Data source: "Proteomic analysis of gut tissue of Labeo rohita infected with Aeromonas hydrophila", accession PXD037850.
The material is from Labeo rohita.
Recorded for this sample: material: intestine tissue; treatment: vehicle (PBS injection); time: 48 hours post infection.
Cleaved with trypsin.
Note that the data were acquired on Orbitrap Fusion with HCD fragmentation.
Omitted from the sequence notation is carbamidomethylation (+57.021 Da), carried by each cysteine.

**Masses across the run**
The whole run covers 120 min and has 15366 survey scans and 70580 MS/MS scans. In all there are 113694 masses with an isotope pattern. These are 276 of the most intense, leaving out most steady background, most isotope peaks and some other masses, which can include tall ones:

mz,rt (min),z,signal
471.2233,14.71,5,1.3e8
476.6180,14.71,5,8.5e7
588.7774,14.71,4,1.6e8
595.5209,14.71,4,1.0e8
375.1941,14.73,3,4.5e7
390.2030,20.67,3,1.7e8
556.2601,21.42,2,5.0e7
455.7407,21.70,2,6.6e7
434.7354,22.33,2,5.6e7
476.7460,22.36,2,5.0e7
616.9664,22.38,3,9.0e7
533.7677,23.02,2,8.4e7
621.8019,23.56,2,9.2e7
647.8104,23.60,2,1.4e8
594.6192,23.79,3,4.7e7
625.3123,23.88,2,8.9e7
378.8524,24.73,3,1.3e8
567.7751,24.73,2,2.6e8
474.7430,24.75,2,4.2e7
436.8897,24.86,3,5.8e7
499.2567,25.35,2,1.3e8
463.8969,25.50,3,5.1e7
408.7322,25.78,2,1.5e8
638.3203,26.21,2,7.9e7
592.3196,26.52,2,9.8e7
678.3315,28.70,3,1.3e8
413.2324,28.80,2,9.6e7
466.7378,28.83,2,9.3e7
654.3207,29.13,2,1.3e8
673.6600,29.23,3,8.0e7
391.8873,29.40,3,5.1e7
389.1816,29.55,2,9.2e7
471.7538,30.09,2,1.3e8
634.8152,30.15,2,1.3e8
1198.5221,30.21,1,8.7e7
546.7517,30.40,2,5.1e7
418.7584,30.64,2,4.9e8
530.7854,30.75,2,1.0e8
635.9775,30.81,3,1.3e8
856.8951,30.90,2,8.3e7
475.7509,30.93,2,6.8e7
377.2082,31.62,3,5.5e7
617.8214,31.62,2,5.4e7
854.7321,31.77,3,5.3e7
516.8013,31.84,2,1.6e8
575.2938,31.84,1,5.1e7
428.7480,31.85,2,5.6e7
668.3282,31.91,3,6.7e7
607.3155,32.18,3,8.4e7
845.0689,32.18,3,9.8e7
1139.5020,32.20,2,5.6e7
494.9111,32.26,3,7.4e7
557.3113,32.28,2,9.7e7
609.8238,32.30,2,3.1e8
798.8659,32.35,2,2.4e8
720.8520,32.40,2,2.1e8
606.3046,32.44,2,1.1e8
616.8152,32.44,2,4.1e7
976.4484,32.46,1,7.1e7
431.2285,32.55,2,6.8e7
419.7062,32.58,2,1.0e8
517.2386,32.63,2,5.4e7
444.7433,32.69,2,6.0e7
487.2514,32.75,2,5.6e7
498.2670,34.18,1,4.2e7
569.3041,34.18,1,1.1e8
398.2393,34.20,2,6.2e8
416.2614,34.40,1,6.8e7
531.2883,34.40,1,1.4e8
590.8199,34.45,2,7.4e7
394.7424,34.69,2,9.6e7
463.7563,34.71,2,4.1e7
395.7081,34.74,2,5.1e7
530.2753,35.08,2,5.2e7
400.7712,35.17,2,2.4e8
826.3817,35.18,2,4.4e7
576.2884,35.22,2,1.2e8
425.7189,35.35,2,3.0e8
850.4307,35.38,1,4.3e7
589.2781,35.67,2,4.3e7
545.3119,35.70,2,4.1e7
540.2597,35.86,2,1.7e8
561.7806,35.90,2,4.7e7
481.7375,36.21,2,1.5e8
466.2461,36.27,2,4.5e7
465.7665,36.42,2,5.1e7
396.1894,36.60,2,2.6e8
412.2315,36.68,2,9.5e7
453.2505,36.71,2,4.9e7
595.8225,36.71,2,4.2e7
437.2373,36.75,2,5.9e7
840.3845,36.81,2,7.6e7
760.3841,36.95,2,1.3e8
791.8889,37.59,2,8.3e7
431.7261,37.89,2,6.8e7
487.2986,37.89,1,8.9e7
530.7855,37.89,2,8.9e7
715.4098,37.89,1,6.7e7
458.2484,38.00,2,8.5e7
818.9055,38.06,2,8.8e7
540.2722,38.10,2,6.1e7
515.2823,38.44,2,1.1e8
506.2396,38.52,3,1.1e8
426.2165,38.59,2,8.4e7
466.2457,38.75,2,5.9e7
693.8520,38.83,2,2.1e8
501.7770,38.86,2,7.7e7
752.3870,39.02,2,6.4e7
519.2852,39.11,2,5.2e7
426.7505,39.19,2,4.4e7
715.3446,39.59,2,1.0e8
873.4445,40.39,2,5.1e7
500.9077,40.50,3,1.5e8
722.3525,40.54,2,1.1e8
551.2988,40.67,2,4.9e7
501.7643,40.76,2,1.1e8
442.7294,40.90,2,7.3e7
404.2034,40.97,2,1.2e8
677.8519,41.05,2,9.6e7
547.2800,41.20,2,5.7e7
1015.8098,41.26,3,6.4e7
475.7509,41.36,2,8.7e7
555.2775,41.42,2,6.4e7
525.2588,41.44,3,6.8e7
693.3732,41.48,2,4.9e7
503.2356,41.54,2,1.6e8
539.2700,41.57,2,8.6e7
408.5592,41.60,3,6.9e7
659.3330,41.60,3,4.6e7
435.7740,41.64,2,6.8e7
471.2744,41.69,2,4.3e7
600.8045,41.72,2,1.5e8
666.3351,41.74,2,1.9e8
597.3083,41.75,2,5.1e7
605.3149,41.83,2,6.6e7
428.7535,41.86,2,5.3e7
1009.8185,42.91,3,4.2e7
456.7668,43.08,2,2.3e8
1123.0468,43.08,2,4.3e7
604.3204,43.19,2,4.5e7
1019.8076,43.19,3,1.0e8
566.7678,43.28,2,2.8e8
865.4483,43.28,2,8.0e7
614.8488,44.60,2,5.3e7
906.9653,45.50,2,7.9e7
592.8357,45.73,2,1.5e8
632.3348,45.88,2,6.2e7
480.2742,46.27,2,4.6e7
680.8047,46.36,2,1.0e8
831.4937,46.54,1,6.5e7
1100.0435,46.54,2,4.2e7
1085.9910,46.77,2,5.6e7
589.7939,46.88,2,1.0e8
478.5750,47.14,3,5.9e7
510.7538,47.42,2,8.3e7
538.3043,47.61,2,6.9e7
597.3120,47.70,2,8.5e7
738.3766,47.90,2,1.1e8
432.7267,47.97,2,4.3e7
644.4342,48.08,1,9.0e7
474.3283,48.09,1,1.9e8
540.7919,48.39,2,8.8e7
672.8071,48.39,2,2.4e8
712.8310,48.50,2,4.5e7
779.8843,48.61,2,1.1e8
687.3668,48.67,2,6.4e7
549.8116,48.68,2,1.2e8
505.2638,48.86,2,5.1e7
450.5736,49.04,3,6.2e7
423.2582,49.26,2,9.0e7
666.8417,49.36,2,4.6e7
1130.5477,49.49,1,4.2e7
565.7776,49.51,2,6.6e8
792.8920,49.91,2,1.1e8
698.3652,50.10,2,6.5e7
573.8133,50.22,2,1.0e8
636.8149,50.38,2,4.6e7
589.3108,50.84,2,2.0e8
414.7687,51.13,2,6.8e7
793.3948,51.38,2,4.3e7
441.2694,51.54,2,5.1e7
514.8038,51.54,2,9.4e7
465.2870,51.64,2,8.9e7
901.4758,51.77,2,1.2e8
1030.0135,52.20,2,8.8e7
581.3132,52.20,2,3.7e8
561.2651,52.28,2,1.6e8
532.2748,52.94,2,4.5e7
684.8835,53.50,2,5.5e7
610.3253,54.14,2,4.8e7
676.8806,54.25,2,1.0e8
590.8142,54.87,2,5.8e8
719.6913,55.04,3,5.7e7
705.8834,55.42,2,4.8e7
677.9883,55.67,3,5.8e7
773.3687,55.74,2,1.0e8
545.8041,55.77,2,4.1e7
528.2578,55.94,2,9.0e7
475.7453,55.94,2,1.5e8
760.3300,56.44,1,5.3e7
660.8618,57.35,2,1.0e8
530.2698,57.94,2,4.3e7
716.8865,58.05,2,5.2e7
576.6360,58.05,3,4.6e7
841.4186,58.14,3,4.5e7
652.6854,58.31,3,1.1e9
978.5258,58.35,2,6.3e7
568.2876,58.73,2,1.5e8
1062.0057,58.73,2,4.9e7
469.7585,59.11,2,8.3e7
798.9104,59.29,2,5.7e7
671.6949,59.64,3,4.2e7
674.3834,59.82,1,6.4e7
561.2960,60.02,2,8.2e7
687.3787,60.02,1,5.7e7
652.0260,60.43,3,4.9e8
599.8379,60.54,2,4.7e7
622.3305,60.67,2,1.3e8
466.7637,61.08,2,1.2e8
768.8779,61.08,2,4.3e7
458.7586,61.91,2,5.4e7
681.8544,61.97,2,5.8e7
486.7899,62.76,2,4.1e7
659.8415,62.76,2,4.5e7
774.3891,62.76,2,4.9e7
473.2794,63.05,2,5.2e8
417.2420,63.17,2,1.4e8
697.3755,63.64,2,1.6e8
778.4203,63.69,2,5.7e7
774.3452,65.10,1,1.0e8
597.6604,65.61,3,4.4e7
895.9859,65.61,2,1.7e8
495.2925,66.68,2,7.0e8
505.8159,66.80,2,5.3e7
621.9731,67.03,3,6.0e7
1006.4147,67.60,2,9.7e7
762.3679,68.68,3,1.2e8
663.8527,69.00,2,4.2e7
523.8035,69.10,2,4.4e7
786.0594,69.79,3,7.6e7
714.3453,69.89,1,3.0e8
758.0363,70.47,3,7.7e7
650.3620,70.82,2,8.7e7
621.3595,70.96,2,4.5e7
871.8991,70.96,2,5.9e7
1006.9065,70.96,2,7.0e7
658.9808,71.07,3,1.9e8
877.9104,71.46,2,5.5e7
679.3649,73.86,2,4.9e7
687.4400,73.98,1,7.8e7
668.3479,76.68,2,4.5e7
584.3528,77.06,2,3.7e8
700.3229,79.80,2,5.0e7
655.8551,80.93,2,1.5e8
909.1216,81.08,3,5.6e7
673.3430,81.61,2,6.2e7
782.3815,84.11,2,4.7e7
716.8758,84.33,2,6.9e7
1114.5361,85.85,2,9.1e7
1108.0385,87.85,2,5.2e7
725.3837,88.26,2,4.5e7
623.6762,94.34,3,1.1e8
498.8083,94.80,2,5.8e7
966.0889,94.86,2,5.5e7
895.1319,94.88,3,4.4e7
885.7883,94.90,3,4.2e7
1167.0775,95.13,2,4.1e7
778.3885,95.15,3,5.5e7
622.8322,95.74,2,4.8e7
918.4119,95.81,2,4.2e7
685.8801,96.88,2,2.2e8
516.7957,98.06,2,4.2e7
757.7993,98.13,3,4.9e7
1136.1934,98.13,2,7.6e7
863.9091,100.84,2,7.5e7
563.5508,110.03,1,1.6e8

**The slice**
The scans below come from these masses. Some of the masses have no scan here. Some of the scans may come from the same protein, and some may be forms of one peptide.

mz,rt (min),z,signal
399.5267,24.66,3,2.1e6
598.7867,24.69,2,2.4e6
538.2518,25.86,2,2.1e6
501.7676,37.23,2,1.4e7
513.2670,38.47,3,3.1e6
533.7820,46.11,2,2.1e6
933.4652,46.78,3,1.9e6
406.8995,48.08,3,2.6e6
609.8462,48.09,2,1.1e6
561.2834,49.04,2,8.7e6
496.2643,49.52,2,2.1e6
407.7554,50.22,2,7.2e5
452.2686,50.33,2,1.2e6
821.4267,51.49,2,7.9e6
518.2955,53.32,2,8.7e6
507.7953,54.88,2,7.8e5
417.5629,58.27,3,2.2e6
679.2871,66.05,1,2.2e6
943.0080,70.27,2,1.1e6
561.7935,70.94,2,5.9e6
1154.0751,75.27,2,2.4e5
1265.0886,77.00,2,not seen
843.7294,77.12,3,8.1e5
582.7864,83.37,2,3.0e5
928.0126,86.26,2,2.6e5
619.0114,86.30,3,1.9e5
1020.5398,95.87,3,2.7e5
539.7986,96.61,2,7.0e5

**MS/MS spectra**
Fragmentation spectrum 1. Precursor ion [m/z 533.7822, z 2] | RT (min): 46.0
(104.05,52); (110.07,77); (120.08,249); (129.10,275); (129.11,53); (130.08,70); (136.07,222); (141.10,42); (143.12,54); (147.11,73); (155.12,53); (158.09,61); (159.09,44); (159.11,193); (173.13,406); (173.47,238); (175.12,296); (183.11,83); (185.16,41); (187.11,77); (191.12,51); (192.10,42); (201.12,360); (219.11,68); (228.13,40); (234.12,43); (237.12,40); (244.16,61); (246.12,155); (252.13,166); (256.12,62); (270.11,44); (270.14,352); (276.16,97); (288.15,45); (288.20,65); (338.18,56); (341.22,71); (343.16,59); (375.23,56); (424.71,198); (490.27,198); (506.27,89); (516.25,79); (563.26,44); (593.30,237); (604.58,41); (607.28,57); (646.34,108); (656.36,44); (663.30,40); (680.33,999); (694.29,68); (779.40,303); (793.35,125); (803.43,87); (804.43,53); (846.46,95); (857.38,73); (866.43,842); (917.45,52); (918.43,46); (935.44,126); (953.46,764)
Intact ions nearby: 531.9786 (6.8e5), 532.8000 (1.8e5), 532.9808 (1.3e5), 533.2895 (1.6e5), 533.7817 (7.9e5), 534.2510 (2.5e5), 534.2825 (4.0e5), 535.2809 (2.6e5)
Likeliest peptide: ISSVSSMSLR, almost certain, 99%
Source protein: Type I cytoskeletal 18-like protein (ROHU_011715, A0A498L6M3)
Peak annotations:
104.05	immonium M
129.11	immonium R
158.09	y1-NH3
159.11	internal SV-CO
173.13	a2
175.12	y1
183.11	b2-H2O
187.11	internal SV
201.12	b2
270.14	b3-H2O
288.15	b3
288.20	y2
375.23	y3
424.71	y8-H2O++
506.27	y4
593.30	y5
663.30	y6-NH3
680.33	y6
779.40	y7
866.43	y8
935.44	y9-H2O
953.46	y9

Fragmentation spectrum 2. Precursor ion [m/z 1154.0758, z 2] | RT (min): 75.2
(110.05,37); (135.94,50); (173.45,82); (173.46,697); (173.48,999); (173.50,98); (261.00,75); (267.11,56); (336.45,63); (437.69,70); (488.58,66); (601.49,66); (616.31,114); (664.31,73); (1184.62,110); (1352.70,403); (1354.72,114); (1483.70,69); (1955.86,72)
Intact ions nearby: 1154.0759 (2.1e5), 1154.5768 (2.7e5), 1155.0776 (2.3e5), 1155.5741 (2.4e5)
Likeliest peptide: MYGAQIYQPAPVTGLTPTADGR, about even, 60%
Source protein: Dimethylglycine mitochondrial (ROHU_035421, A0A498MPE4), if the peptide is right
Peak annotations:
267.11	a2
616.31	y6
664.31	b6
1184.62	y12
1352.70	y14

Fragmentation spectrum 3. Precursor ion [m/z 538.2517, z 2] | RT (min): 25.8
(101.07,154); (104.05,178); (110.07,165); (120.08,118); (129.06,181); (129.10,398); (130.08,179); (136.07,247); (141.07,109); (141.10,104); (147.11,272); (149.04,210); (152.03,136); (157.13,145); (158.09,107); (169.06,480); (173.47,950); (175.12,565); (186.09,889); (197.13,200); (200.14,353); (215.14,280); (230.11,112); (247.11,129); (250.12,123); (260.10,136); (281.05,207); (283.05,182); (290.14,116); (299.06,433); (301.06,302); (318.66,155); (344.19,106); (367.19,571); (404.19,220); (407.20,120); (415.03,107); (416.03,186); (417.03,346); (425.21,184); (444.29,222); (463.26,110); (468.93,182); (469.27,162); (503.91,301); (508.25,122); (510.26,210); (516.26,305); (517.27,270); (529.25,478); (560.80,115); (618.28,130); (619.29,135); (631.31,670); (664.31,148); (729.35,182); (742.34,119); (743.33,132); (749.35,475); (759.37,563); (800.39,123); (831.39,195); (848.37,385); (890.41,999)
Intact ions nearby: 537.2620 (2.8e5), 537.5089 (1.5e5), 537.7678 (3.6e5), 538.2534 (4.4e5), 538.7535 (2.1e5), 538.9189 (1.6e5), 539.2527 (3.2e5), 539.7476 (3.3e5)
Likeliest peptide: GQMQNLNDR, almost certain, 99%
Source protein: Type I cytoskeletal 18-like protein (ROHU_011715, A0A498L6M3)
Peak annotations:
101.07	immonium Q
104.05	immonium M
158.09	a2
169.06	b2-NH3
175.12	y1
186.09	b2
290.14	y2
404.19	y3
517.27	y4
631.31	y5
742.34	y6-NH3
759.37	y6
890.41	y7

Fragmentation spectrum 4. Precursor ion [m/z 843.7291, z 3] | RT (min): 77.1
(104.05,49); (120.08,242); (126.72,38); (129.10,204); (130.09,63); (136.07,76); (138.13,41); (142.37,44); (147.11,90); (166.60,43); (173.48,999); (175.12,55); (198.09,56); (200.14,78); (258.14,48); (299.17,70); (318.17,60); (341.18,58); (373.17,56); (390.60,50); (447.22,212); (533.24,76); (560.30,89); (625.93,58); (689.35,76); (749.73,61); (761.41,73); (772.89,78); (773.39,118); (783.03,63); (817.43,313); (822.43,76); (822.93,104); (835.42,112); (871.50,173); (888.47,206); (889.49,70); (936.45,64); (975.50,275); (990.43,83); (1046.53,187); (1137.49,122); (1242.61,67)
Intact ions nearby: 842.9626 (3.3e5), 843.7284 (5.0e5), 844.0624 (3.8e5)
Likeliest peptide: VSSAGMGAGGAGSFMGSAASAGSILGNEK, highly likely, 90%
Source protein: Type I cytoskeletal 18-like protein (ROHU_011715, A0A498L6M3)
Peak annotations:
104.05	immonium M
120.08	immonium F
129.10	y1-H2O
130.09	y1-NH3
147.11	y1
258.14	y2-H2O
373.17	y3-NH3
447.22	y4
533.24	b6
560.30	y5
817.43	y8
888.47	y9
975.50	y10
990.43	b13
1046.53	y11
1137.49	b14

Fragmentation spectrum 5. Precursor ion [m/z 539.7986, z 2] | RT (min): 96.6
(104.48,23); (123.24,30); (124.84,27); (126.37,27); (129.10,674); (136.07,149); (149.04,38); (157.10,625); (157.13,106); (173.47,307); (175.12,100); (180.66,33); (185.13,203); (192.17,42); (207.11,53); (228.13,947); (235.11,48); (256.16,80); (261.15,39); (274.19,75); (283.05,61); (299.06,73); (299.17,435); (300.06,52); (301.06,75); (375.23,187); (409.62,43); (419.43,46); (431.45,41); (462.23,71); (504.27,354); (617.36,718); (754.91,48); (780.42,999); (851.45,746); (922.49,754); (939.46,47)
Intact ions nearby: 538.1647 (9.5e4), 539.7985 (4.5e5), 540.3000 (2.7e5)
Likeliest peptide: (carb)-LAAYLETVR, highly likely, 90%
Source protein: Type I cytoskeletal 18-like protein (ROHU_011715, A0A498L6M3)
Peak annotations:
129.10	a1
136.07	immonium Y
157.10	b1
175.12	y1
207.11	internal AY-CO
228.13	b2
235.11	internal AY
274.19	y2
299.17	b3
375.23	y3
462.23	b4
504.27	y4
617.36	y5
780.42	y6
851.45	y7
922.49	y8

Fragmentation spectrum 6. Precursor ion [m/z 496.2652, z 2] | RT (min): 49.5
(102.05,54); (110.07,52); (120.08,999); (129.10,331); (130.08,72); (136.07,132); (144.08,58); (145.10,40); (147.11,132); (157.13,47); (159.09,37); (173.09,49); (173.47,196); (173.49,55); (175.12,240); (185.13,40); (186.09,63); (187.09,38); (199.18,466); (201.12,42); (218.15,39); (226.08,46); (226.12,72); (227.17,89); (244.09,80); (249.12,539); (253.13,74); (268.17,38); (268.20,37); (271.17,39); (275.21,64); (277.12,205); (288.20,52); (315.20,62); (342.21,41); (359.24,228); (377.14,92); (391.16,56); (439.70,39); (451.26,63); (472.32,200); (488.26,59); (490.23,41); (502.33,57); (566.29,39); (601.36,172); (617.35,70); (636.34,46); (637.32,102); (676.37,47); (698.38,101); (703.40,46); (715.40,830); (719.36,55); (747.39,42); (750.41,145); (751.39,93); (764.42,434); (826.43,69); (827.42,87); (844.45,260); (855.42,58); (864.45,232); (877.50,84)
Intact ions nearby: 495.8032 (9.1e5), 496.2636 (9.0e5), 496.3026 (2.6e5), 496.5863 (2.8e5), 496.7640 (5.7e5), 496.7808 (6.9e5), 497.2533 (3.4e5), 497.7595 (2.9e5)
Likeliest peptide: FENEIAIR, almost certain, 99%
Source protein: Type I cytoskeletal 18-like protein (ROHU_011715, A0A498L6M3)
Peak annotations:
102.05	immonium E
120.08	immonium F
157.13	internal IA-CO
175.12	y1
185.13	internal IA
226.08	internal EN-H2O
244.09	internal EN
249.12	a2
271.17	y2-NH3
277.12	b2
288.20	y2
342.21	y3-NH3
359.24	y3
391.16	b3
472.32	y4
601.36	y5
698.38	y6-NH3
715.40	y6
826.43	y7-H2O
827.42	y7-NH3
844.45	y7

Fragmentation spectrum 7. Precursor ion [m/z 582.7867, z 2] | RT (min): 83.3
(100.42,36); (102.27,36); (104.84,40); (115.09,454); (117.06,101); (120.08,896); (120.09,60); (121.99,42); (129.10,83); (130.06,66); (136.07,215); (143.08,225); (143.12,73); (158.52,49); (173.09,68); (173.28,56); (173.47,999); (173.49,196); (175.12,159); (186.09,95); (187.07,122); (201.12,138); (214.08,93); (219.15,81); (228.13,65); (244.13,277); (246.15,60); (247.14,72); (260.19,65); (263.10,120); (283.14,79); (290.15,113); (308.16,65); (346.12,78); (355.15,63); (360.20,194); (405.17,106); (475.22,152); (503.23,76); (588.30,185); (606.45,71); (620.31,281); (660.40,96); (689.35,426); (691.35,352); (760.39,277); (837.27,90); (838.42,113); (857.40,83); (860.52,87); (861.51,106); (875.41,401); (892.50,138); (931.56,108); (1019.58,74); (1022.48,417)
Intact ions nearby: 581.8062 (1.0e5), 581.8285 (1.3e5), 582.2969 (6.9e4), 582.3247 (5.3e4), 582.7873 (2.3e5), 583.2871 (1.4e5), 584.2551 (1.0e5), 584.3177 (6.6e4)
Likeliest peptide: (carb)-VFDATLDNAR, highly likely, 85%
Source protein: Type I cytoskeletal 18-like protein (ROHU_011715, A0A498L6M3)
Peak annotations:
115.09	a1
120.08	immonium F
143.08	b1
173.09	internal AT
175.12	y1
186.09	internal NA
187.07	internal DA
246.15	y2
263.10	internal FD
290.15	b2
360.20	y3
405.17	b3
475.22	y4
503.23	y9-NH3++
588.30	y5
689.35	y6
760.39	y7
857.40	y8-H2O
875.41	y8
1022.48	y9

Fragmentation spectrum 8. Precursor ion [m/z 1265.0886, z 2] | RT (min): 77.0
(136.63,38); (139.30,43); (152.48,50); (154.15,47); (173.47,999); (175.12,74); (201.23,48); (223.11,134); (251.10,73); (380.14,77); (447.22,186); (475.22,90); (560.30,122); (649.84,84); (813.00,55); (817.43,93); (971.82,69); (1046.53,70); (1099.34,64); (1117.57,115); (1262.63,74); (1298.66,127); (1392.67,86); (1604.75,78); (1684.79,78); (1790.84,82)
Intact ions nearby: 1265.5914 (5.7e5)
The same neutral mass as scan 4, at another charge and at about the same time. The peaks in common include scan 4's y4, y5, y8 and y11.
Likeliest peptide: VSSAGMGAGGAGSFMGSAASAGSILGNEK, about even, 60%
Source protein: Type I cytoskeletal 18-like protein (ROHU_011715, A0A498L6M3), if the peptide is right
Peak annotations:
447.22	y4
560.30	y5
817.43	y8
1046.53	y11
1117.57	y12
1392.67	y15

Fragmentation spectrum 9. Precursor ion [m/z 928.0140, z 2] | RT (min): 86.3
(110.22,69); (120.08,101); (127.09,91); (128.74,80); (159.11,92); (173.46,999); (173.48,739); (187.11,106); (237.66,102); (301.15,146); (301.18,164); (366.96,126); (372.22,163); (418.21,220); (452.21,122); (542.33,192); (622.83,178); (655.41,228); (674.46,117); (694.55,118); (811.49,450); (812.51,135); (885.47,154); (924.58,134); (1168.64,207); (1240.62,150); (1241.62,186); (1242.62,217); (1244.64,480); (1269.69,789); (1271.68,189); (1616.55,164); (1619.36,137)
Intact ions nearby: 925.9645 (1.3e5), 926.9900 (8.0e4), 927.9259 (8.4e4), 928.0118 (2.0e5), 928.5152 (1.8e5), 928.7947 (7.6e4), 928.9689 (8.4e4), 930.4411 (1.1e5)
Likeliest peptide: VSVSNVTDEIGVLGIAGPK, almost certain, 99%
Source protein: Dimethylglycine mitochondrial (ROHU_035421, A0A498MPE4)
Peak annotations:
159.11	a2
187.11	b2
301.15	internal VSN
301.18	y3
372.22	y4
542.33	y6
655.41	y7
811.49	y9
924.58	y10
1168.64	y12
1269.69	y13

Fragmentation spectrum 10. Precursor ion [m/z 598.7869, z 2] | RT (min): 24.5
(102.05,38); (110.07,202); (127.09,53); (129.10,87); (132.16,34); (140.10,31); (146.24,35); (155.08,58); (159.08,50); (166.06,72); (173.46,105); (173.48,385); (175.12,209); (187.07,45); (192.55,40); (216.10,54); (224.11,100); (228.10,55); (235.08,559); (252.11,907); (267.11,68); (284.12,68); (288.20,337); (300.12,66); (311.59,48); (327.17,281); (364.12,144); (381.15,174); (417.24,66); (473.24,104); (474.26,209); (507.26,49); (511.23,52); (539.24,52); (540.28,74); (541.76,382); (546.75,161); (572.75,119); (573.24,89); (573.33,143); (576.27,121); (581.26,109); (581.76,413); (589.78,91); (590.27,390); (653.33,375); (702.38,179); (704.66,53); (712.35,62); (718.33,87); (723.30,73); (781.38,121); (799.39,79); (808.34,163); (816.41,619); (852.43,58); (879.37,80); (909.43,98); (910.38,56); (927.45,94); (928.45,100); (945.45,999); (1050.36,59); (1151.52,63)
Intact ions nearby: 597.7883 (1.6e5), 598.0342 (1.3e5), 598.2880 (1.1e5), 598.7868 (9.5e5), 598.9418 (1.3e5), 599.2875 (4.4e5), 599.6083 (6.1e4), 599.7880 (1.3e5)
Likeliest peptide: NHENEVGELR, almost certain, 99%
Source protein: Type I cytoskeletal 18-like protein (ROHU_011715, A0A498L6M3)
Peak annotations:
102.05	immonium E
110.07	immonium H
159.08	internal GE-CO
175.12	y1
187.07	internal GE
224.11	a2
235.08	b2-NH3
252.11	b2
267.11	internal HE
288.20	y2
364.12	b3-NH3
381.15	b3
417.24	y3
474.26	y4
541.76	y9++
573.33	y5
589.78	precursor-H2O++
590.27	precursor-NH3++
702.38	y6
723.30	b6
799.39	y7-NH3
816.41	y7
927.45	y8-H2O
945.45	y8

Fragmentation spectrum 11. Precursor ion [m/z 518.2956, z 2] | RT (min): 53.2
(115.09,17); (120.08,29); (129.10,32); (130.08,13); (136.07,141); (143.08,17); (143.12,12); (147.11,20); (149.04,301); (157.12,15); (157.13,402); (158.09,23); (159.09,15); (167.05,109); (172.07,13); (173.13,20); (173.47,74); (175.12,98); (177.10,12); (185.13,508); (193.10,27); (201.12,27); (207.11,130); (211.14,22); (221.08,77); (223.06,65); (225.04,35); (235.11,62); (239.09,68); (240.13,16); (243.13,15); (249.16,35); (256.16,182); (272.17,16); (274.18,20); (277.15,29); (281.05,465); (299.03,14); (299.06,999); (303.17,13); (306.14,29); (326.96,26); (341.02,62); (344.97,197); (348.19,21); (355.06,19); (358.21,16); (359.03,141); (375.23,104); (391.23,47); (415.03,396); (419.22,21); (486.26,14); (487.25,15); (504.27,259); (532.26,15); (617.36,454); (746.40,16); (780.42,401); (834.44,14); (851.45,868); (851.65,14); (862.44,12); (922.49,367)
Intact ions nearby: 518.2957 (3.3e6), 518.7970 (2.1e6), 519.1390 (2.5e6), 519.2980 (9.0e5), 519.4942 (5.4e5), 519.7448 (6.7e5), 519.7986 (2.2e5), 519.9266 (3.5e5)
Relative to scan 5, this peptide measures about 43.01 Da lighter. Recurring here: that scan's y1, y2, y3, y4, y5, y6, y7 and y8. Shifted by that mass: scan 5's b2 to 185.13, b3 to 256.16, b4 to 419.22.
Likeliest peptide: LAAYLETVR, almost certain, 99%
Source protein: Type I cytoskeletal 18-like protein (ROHU_011715, A0A498L6M3)
Peak annotations:
115.09	internal AA-CO
136.07	immonium Y
143.08	internal AA
157.13	a2
158.09	y1-NH3
173.13	internal TV-CO
175.12	y1
185.13	b2
201.12	internal TV
207.11	internal AY-CO
235.11	internal AY
243.13	internal LE
249.16	internal YL-CO
256.16	b3
274.18	y2
277.15	internal YL
306.14	internal AAY
348.19	internal AYL
358.21	y3-NH3
375.23	y3
391.23	a4
419.22	b4
486.26	y4-H2O
487.25	y4-NH3
504.27	y4
617.36	y5
780.42	y6
851.45	y7
922.49	y8

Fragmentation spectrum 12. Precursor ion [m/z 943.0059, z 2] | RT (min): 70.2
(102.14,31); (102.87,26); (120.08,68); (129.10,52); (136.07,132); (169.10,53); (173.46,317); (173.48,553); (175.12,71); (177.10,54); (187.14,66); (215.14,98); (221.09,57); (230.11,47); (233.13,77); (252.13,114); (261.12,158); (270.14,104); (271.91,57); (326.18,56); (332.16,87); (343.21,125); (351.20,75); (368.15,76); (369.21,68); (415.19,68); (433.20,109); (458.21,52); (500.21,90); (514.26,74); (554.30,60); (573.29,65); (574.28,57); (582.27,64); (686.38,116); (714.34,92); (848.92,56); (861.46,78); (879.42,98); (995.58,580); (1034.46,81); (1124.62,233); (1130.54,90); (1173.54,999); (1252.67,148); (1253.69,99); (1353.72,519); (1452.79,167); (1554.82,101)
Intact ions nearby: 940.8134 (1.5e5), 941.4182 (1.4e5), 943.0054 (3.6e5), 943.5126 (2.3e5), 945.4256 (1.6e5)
Likeliest peptide: YPATVTQEPLVLTEPAR, almost certain, 99%
Source protein: Dimethylglycine mitochondrial (ROHU_035421, A0A498MPE4)
Peak annotations:
136.07	immonium Y
169.10	internal PA
175.12	y1
187.14	internal LT-CO
215.14	internal LT
230.11	internal TQ
233.13	a2
252.13	internal PAT-H2O
261.12	b2
270.14	internal PAT
326.18	y3-NH3
332.16	b3
343.21	y3
369.21	internal PATV
415.19	b4-H2O
433.20	b4
514.26	b5-H2O
554.30	y10-NH3++
573.29	y5
686.38	y6
861.46	y16++
995.58	y9
1124.62	y10
1252.67	y11
1353.72	y12
1452.79	y13

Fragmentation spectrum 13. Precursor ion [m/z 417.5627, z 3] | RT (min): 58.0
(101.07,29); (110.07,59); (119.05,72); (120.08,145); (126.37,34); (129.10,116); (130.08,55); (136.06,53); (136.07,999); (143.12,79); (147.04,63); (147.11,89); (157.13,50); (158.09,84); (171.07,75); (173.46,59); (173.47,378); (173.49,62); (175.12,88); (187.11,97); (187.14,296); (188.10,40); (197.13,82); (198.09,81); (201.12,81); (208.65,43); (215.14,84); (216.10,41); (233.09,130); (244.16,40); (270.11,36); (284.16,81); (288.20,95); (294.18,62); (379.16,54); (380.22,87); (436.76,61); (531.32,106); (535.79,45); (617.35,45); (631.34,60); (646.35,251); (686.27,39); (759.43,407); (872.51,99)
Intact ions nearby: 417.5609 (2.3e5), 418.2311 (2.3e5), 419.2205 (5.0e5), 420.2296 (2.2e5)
Likeliest peptide: YNTILDDLRK, almost certain, 99%
Source protein: Type I cytoskeletal 18-like protein (ROHU_011715, A0A498L6M3)
Peak annotations:
129.10	y1-H2O
130.08	y1-NH3
136.07	immonium Y
147.11	y1
187.14	internal TI-CO
197.13	internal TI-H2O
198.09	internal NT-H2O
208.65	y3++
215.14	internal TI
216.10	internal NT
379.16	b3
380.22	y6++
436.76	y7++
531.32	y4
535.79	y9-NH3++
646.35	y5
759.43	y6
872.51	y7

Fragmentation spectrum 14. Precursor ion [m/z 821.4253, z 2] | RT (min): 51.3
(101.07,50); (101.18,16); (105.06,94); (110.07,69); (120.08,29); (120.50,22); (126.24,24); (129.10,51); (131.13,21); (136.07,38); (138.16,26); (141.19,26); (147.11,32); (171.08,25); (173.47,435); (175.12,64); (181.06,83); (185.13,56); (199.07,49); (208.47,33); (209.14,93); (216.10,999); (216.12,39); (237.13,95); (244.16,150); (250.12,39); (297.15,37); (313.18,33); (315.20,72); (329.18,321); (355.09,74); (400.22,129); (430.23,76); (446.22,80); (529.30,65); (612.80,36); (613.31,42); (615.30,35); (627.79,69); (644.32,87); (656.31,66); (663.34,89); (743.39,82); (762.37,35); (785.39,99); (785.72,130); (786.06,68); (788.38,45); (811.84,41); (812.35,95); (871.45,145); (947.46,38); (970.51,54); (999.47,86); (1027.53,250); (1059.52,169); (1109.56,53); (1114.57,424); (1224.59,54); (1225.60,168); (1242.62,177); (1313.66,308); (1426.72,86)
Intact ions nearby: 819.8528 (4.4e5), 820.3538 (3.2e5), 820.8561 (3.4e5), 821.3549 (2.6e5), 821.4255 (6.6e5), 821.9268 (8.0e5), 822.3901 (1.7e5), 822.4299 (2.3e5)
Likeliest peptide: SQIAQSGVQVDVDAPK, almost certain, 99%
Source protein: Type I cytoskeletal 18-like protein (ROHU_011715, A0A498L6M3)
Peak annotations:
101.07	immonium Q
129.10	y1-H2O
147.11	y1
185.13	internal IA
199.07	b2-NH3
216.10	b2
244.16	y2
313.18	internal QIA
315.20	y3
329.18	b3
400.22	b4
430.23	y4
529.30	y5
612.80	y12-H2O++
615.30	b6
644.32	y6
743.39	y7
871.45	y8
970.51	y9
1027.53	y10
1114.57	y11
1225.60	y12-NH3
1242.62	y12
1313.66	y13

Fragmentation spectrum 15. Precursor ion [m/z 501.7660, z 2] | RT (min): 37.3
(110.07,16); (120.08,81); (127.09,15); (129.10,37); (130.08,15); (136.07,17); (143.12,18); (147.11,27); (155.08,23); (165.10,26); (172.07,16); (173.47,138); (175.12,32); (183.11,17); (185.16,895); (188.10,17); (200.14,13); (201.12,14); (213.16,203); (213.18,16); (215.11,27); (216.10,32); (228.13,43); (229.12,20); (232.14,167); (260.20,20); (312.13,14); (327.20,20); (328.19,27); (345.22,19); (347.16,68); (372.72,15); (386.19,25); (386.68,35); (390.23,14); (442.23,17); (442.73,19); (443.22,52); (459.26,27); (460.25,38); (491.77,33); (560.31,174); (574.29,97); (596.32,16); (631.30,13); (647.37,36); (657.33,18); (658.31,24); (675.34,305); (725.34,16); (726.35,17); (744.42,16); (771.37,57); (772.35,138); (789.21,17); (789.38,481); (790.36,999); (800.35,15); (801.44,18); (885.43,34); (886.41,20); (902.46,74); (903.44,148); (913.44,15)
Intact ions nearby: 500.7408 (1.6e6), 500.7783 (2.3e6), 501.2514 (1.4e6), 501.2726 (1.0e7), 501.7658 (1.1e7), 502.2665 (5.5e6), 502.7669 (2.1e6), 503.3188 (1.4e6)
Likeliest peptide: VIDDTNIGR, almost certain, 99%
Source protein: Type I cytoskeletal 18-like protein (ROHU_011715, A0A498L6M3)
Peak annotations:
175.12	y1
185.16	a2
188.10	internal TN-CO
200.14	internal NI-CO
201.12	internal ID-CO
213.16	b2
215.11	y2-NH3
216.10	internal TN
228.13	internal NI
229.12	internal ID
232.14	y2
328.19	y3-NH3
345.22	y3
386.68	y7-H2O++
442.23	y4-NH3
443.22	y8-H2O++
459.26	y4
560.31	y5
657.33	y6-H2O
658.31	y6-NH3
675.34	y6
772.35	y7-H2O
790.36	y7
885.43	y8-H2O
886.41	y8-NH3
903.44	y8

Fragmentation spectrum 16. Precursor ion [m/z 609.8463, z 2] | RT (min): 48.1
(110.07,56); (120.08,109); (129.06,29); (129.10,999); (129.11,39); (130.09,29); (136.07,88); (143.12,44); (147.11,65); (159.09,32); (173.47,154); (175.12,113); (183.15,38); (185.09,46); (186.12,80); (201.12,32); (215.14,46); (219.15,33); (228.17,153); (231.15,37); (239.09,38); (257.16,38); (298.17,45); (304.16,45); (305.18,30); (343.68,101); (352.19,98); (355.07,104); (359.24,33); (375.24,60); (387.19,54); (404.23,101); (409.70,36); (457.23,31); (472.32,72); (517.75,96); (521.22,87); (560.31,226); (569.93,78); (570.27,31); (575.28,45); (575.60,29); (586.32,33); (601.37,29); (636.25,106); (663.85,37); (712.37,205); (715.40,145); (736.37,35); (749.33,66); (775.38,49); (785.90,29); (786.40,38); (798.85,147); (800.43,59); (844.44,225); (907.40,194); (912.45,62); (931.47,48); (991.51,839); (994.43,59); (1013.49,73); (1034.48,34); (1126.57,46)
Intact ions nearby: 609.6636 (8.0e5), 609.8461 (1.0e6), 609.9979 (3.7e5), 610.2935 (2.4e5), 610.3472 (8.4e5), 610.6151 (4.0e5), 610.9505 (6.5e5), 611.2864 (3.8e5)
Compared with scan 6, this peptide measures about 227.16 Da heavier. Shared peaks include that scan's y1, y3, y4, y5, y6 and y7.
Likeliest peptide: VKFENEIAIR, almost certain, 99%
Source protein: Type I cytoskeletal 18-like protein (ROHU_011715, A0A498L6M3)
Peak annotations:
120.08	immonium F
129.11	immonium R
175.12	y1
228.17	b2
359.24	y3
375.24	b3
472.32	y4
560.31	y9++
601.37	y5
715.40	y6
844.44	y7
991.51	y8

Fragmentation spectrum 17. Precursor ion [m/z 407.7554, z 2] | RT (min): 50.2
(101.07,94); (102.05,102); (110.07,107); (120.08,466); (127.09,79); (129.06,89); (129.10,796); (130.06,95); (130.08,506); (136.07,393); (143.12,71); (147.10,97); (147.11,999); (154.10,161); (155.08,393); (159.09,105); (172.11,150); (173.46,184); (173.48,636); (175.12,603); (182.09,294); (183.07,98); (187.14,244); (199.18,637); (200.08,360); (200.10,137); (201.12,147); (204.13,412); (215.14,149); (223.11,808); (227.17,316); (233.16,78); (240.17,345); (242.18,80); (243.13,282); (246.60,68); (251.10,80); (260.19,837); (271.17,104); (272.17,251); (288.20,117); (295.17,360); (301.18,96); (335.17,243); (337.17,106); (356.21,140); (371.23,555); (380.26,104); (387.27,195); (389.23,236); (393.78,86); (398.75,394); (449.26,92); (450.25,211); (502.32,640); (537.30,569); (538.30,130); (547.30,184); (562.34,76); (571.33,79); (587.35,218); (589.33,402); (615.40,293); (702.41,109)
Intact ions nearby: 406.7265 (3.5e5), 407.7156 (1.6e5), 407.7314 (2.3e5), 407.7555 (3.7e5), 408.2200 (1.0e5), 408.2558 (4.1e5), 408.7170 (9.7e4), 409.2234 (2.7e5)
Likeliest peptide: QALLEIK, almost certain, 98%
Source protein: Dimethylglycine mitochondrial (ROHU_035421, A0A498MPE4)
Peak annotations:
101.07	a1
102.05	immonium E
129.10	y1-H2O
130.08	y1-NH3
147.11	y1
172.11	a2
182.09	b2-H2O
183.07	b2-NH3
200.10	b2
242.18	y2-H2O
260.19	y2
295.17	b3-H2O
356.21	internal LLE
371.23	y3-H2O
389.23	y3
398.75	precursor-H2O++
502.32	y4
537.30	b5-H2O
615.40	y5

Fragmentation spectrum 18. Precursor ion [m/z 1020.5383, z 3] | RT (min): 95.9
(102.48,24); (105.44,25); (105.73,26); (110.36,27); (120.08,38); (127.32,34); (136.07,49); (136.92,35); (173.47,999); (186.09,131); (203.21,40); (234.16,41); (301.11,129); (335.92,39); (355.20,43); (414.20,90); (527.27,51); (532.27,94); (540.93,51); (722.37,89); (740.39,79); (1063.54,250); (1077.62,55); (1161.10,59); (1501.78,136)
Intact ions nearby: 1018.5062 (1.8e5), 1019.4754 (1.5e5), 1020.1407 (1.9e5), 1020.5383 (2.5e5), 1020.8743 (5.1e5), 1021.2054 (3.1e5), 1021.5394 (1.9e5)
Likeliest peptide: NADIINVVSGPITYTPDLLPMIGPHQGAR, highly likely, 90%
Source protein: Dimethylglycine mitochondrial (ROHU_035421, A0A498MPE4)
Peak annotations:
136.07	immonium Y
186.09	b2
301.11	b3
355.20	internal SGPI
414.20	b4
527.27	b5
532.27	y10++
722.37	y7
740.39	b7
1063.54	y10
1501.78	y14

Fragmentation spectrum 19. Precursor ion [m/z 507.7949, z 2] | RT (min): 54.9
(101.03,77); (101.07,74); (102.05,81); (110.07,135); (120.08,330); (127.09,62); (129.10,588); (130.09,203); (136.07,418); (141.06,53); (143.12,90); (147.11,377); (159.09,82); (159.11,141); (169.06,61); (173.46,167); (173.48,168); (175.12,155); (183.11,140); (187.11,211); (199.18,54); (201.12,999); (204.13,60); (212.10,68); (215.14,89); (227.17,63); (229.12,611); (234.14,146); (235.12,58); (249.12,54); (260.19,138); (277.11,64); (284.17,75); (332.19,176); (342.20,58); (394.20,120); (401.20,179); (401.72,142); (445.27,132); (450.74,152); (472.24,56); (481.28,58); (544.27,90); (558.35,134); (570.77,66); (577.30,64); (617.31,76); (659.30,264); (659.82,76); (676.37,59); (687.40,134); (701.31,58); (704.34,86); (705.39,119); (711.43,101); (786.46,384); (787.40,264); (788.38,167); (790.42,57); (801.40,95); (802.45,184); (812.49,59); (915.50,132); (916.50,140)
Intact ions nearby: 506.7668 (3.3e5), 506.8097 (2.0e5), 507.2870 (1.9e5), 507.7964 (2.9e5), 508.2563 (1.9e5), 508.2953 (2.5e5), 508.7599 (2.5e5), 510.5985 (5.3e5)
Likeliest peptide: VEVELLGQK, almost certain, 99%
Source protein: Dimethylglycine mitochondrial (ROHU_035421, A0A498MPE4)
Peak annotations:
101.07	immonium Q
102.05	immonium E
129.10	y1-H2O
130.09	y1-NH3
147.11	y1
201.12	a2
229.12	b2
332.19	y3
342.20	internal VEL
445.27	y4
558.35	y5
687.40	y6
786.46	y7
915.50	y8
916.50	y8 13C

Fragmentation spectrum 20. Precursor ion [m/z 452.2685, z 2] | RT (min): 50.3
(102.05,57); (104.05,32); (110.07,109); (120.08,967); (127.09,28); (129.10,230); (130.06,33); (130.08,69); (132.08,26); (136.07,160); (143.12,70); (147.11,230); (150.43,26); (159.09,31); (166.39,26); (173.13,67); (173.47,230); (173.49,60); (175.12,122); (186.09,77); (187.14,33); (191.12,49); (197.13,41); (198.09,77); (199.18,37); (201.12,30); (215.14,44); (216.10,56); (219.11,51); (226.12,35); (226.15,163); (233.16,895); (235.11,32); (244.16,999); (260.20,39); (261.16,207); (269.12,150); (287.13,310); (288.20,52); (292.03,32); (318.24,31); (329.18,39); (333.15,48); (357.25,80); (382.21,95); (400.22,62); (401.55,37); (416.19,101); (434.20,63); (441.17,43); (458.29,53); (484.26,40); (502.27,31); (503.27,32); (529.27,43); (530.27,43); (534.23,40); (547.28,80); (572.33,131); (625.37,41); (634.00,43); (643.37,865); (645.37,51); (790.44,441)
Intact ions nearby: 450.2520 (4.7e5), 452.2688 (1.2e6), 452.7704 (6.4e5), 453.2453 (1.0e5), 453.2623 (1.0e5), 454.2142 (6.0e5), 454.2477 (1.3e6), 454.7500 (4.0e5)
Likeliest peptide: LFANTLPK, almost certain, 99%
Source protein: Dimethylglycine mitochondrial (ROHU_035421, A0A498MPE4)
Peak annotations:
120.08	immonium F
129.10	y1-H2O
130.08	y1-NH3
147.11	y1
186.09	internal AN
187.14	internal TL-CO
191.12	internal FA-CO
197.13	internal TL-H2O
198.09	internal NT-H2O
215.14	internal TL
216.10	internal NT
219.11	internal FA
226.15	y2-H2O
233.16	a2
244.16	y2
261.16	b2
269.12	internal ANT-H2O
287.13	internal ANT
333.15	internal FAN
357.25	y3
400.22	internal ANTL
434.20	internal FANT
458.29	y4
529.27	b5-H2O
547.28	b5
572.33	y5
643.37	y6
790.44	y7

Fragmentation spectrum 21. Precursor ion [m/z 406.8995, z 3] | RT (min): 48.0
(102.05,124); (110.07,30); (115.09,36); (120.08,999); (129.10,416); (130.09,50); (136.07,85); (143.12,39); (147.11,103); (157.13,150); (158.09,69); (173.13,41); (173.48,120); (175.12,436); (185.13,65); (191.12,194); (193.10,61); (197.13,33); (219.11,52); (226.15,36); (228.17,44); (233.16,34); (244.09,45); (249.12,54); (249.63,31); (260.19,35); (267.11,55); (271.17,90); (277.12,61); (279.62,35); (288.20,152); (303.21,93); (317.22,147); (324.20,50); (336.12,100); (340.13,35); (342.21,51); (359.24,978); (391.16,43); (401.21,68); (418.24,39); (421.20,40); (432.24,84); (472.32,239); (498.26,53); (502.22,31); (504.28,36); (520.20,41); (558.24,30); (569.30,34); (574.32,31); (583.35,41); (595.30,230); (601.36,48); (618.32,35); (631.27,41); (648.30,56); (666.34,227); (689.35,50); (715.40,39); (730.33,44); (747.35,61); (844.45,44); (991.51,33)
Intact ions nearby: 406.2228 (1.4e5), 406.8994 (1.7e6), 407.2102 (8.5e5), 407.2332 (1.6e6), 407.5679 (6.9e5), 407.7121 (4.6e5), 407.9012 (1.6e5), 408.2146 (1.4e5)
The same neutral mass as scan 16, in a different charge state and at about the same time. Shared peaks include that scan's b2, y1, y3, y4, y5, y6, y7 and y8.
Likeliest peptide: VKFENEIAIR, almost certain, 98%
Source protein: Type I cytoskeletal 18-like protein (ROHU_011715, A0A498L6M3)
Peak annotations:
102.05	immonium E
120.08	immonium F
157.13	internal IA-CO
158.09	y1-NH3
175.12	y1
185.13	internal IA
228.17	b2
244.09	internal EN
249.12	internal FE-CO
271.17	y2-NH3
277.12	internal FE
288.20	y2
342.21	y3-NH3
359.24	y3
391.16	internal FEN
472.32	y4
504.28	b4
520.20	internal FENE
583.35	y5-H2O
601.36	y5
618.32	b5
715.40	y6
730.33	b6-NH3
747.35	b6
844.45	y7
991.51	y8

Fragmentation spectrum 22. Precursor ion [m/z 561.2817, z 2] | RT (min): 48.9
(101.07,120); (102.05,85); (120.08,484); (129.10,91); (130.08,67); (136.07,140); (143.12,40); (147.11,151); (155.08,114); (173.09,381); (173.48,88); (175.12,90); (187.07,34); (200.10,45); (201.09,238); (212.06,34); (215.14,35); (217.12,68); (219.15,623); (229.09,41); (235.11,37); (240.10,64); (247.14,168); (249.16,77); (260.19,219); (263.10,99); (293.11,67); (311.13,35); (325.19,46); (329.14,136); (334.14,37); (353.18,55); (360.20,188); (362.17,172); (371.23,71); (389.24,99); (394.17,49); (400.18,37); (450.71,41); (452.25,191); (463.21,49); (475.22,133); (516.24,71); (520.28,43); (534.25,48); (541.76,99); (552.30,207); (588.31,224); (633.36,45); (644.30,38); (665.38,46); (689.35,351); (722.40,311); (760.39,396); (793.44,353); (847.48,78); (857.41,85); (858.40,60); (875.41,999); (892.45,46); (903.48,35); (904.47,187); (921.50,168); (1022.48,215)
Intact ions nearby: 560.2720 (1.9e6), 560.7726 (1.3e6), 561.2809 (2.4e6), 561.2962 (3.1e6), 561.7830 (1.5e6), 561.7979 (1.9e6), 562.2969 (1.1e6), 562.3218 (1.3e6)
Against scan 7, the neutral mass is about 43.01 Da lighter. Shared peaks include that scan's y1, y3, y4, y5, y6, y7, y8 and y9. Moved by the same mass: scan 7's b2 to 247.14, b3 to 362.17.
Likeliest peptide: VFDATLDNAR, almost certain, 99%
Source protein: Type I cytoskeletal 18-like protein (ROHU_011715, A0A498L6M3)
Peak annotations:
120.08	immonium F
155.08	internal AT-H2O
173.09	internal AT
175.12	y1
187.07	internal DA
215.14	internal TL
219.15	a2
235.11	internal FD-CO
247.14	b2
263.10	internal FD
334.14	internal FDA
360.20	y3
362.17	b3
475.22	y4
516.24	b5-H2O
534.25	b5
588.31	y5
689.35	y6
760.39	y7
857.41	y8-H2O
858.40	b8-H2O
875.41	y8
1022.48	y9

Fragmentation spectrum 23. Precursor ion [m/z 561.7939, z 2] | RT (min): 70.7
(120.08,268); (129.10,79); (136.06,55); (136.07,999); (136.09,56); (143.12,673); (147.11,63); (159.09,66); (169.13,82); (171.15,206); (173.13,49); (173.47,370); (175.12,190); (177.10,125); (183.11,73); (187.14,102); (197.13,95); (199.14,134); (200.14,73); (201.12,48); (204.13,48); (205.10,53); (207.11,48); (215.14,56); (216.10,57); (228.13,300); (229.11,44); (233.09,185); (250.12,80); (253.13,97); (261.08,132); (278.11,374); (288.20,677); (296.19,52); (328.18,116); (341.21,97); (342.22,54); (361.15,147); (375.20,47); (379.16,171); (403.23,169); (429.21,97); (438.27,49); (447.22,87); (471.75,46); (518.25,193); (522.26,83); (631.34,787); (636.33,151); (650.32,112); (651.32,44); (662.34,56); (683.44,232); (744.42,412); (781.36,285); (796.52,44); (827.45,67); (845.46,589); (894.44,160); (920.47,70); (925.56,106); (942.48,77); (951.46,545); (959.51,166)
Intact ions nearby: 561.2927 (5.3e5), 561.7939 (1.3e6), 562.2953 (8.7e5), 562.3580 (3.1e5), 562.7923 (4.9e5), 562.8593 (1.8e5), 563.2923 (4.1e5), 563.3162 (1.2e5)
Compared with scan 13, this peptide measures about 128.09 Da lighter. The peaks in common include that scan's b3. Shifted by that mass: that scan's y4 to 403.23 (y3 here), y5 to 518.25 (y4 here), y6 to 631.34 (y5 here), y7 to 744.42 (y6 here).
Likeliest peptide: YNTILDDLR, almost certain, 99%
Source protein: Type I cytoskeletal 18-like protein (ROHU_011715, A0A498L6M3)
Peak annotations:
136.07	immonium Y
175.12	y1
187.14	internal TI-CO
197.13	internal TI-H2O
201.12	internal LD-CO
215.14	internal TI
216.10	internal NT
229.11	internal LD
250.12	a2
261.08	b2-NH3
278.11	b2
288.20	y2
361.15	b3-H2O
379.16	b3
403.23	y3
518.25	y4
631.34	y5
744.42	y6
827.45	y7-H2O
845.46	y7
942.48	y8-NH3
959.51	y8

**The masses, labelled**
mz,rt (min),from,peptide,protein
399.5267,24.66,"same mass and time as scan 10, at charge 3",NHENEVGELR,Type I cytoskeletal 18-like protein (A0A498L6M3)
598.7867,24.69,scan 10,NHENEVGELR,Type I cytoskeletal 18-like protein (A0A498L6M3)
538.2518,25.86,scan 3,GQMQNLNDR,Type I cytoskeletal 18-like protein (A0A498L6M3)
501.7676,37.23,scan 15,VIDDTNIGR,Type I cytoskeletal 18-like protein (A0A498L6M3)
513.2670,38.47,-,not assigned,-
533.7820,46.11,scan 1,ISSVSSMSLR,Type I cytoskeletal 18-like protein (A0A498L6M3)
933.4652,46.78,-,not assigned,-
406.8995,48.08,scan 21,VKFENEIAIR,Type I cytoskeletal 18-like protein (A0A498L6M3)
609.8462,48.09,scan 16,VKFENEIAIR,Type I cytoskeletal 18-like protein (A0A498L6M3)
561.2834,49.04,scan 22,VFDATLDNAR,Type I cytoskeletal 18-like protein (A0A498L6M3)
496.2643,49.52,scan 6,FENEIAIR,Type I cytoskeletal 18-like protein (A0A498L6M3)
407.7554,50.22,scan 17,QALLEIK,Dimethylglycine mitochondrial (A0A498MPE4)
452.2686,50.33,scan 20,LFANTLPK,Dimethylglycine mitochondrial (A0A498MPE4)
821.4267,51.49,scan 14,SQIAQSGVQVDVDAPK,Type I cytoskeletal 18-like protein (A0A498L6M3)
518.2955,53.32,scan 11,LAAYLETVR,Type I cytoskeletal 18-like protein (A0A498L6M3)
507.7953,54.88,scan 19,VEVELLGQK,Dimethylglycine mitochondrial (A0A498MPE4)
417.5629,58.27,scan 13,YNTILDDLRK,Type I cytoskeletal 18-like protein (A0A498L6M3)
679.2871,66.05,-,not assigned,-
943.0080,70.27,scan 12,YPATVTQEPLVLTEPAR,Dimethylglycine mitochondrial (A0A498MPE4)
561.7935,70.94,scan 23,YNTILDDLR,Type I cytoskeletal 18-like protein (A0A498L6M3)
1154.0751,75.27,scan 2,MYGAQIYQPAPVTGLTPTADGR (uncertain),"Dimethylglycine mitochondrial (A0A498MPE4), if the peptide is right"
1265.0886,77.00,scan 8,VSSAGMGAGGAGSFMGSAASAGSILGNEK (uncertain),"Type I cytoskeletal 18-like protein (A0A498L6M3), if the peptide is right"
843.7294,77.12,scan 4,VSSAGMGAGGAGSFMGSAASAGSILGNEK,Type I cytoskeletal 18-like protein (A0A498L6M3)
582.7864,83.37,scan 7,(carb)-VFDATLDNAR,Type I cytoskeletal 18-like protein (A0A498L6M3)
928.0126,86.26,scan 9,VSVSNVTDEIGVLGIAGPK,Dimethylglycine mitochondrial (A0A498MPE4)
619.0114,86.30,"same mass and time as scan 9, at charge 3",VSVSNVTDEIGVLGIAGPK,Dimethylglycine mitochondrial (A0A498MPE4)
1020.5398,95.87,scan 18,NADIINVVSGPITYTPDLLPMIGPHQGAR,Dimethylglycine mitochondrial (A0A498MPE4)
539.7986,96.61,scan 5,(carb)-LAAYLETVR,Type I cytoskeletal 18-like protein (A0A498L6M3)

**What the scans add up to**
- Scans 1, 3, 4, 5, 6, 7, 10, 11, 13, 14, 15, 16, 21, 22 and 23: 12 peptides of Type I cytoskeletal 18-like protein (ROHU_011715, A0A498L6M3). These scans cover residues 36-45, 61-107, 137-146, 148-157, 174-183, 196-204 and 224-249 of its 409 residues. Scan 8 may belong here too.
- Scans 9, 12, 17, 18, 19 and 20: 6 peptides of Dimethylglycine mitochondrial (ROHU_035421, A0A498MPE4). These scans cover residues 359-387, 552-559, 616-634, 784-790 and 855-880 of its 890 residues. Scan 2 may belong here too.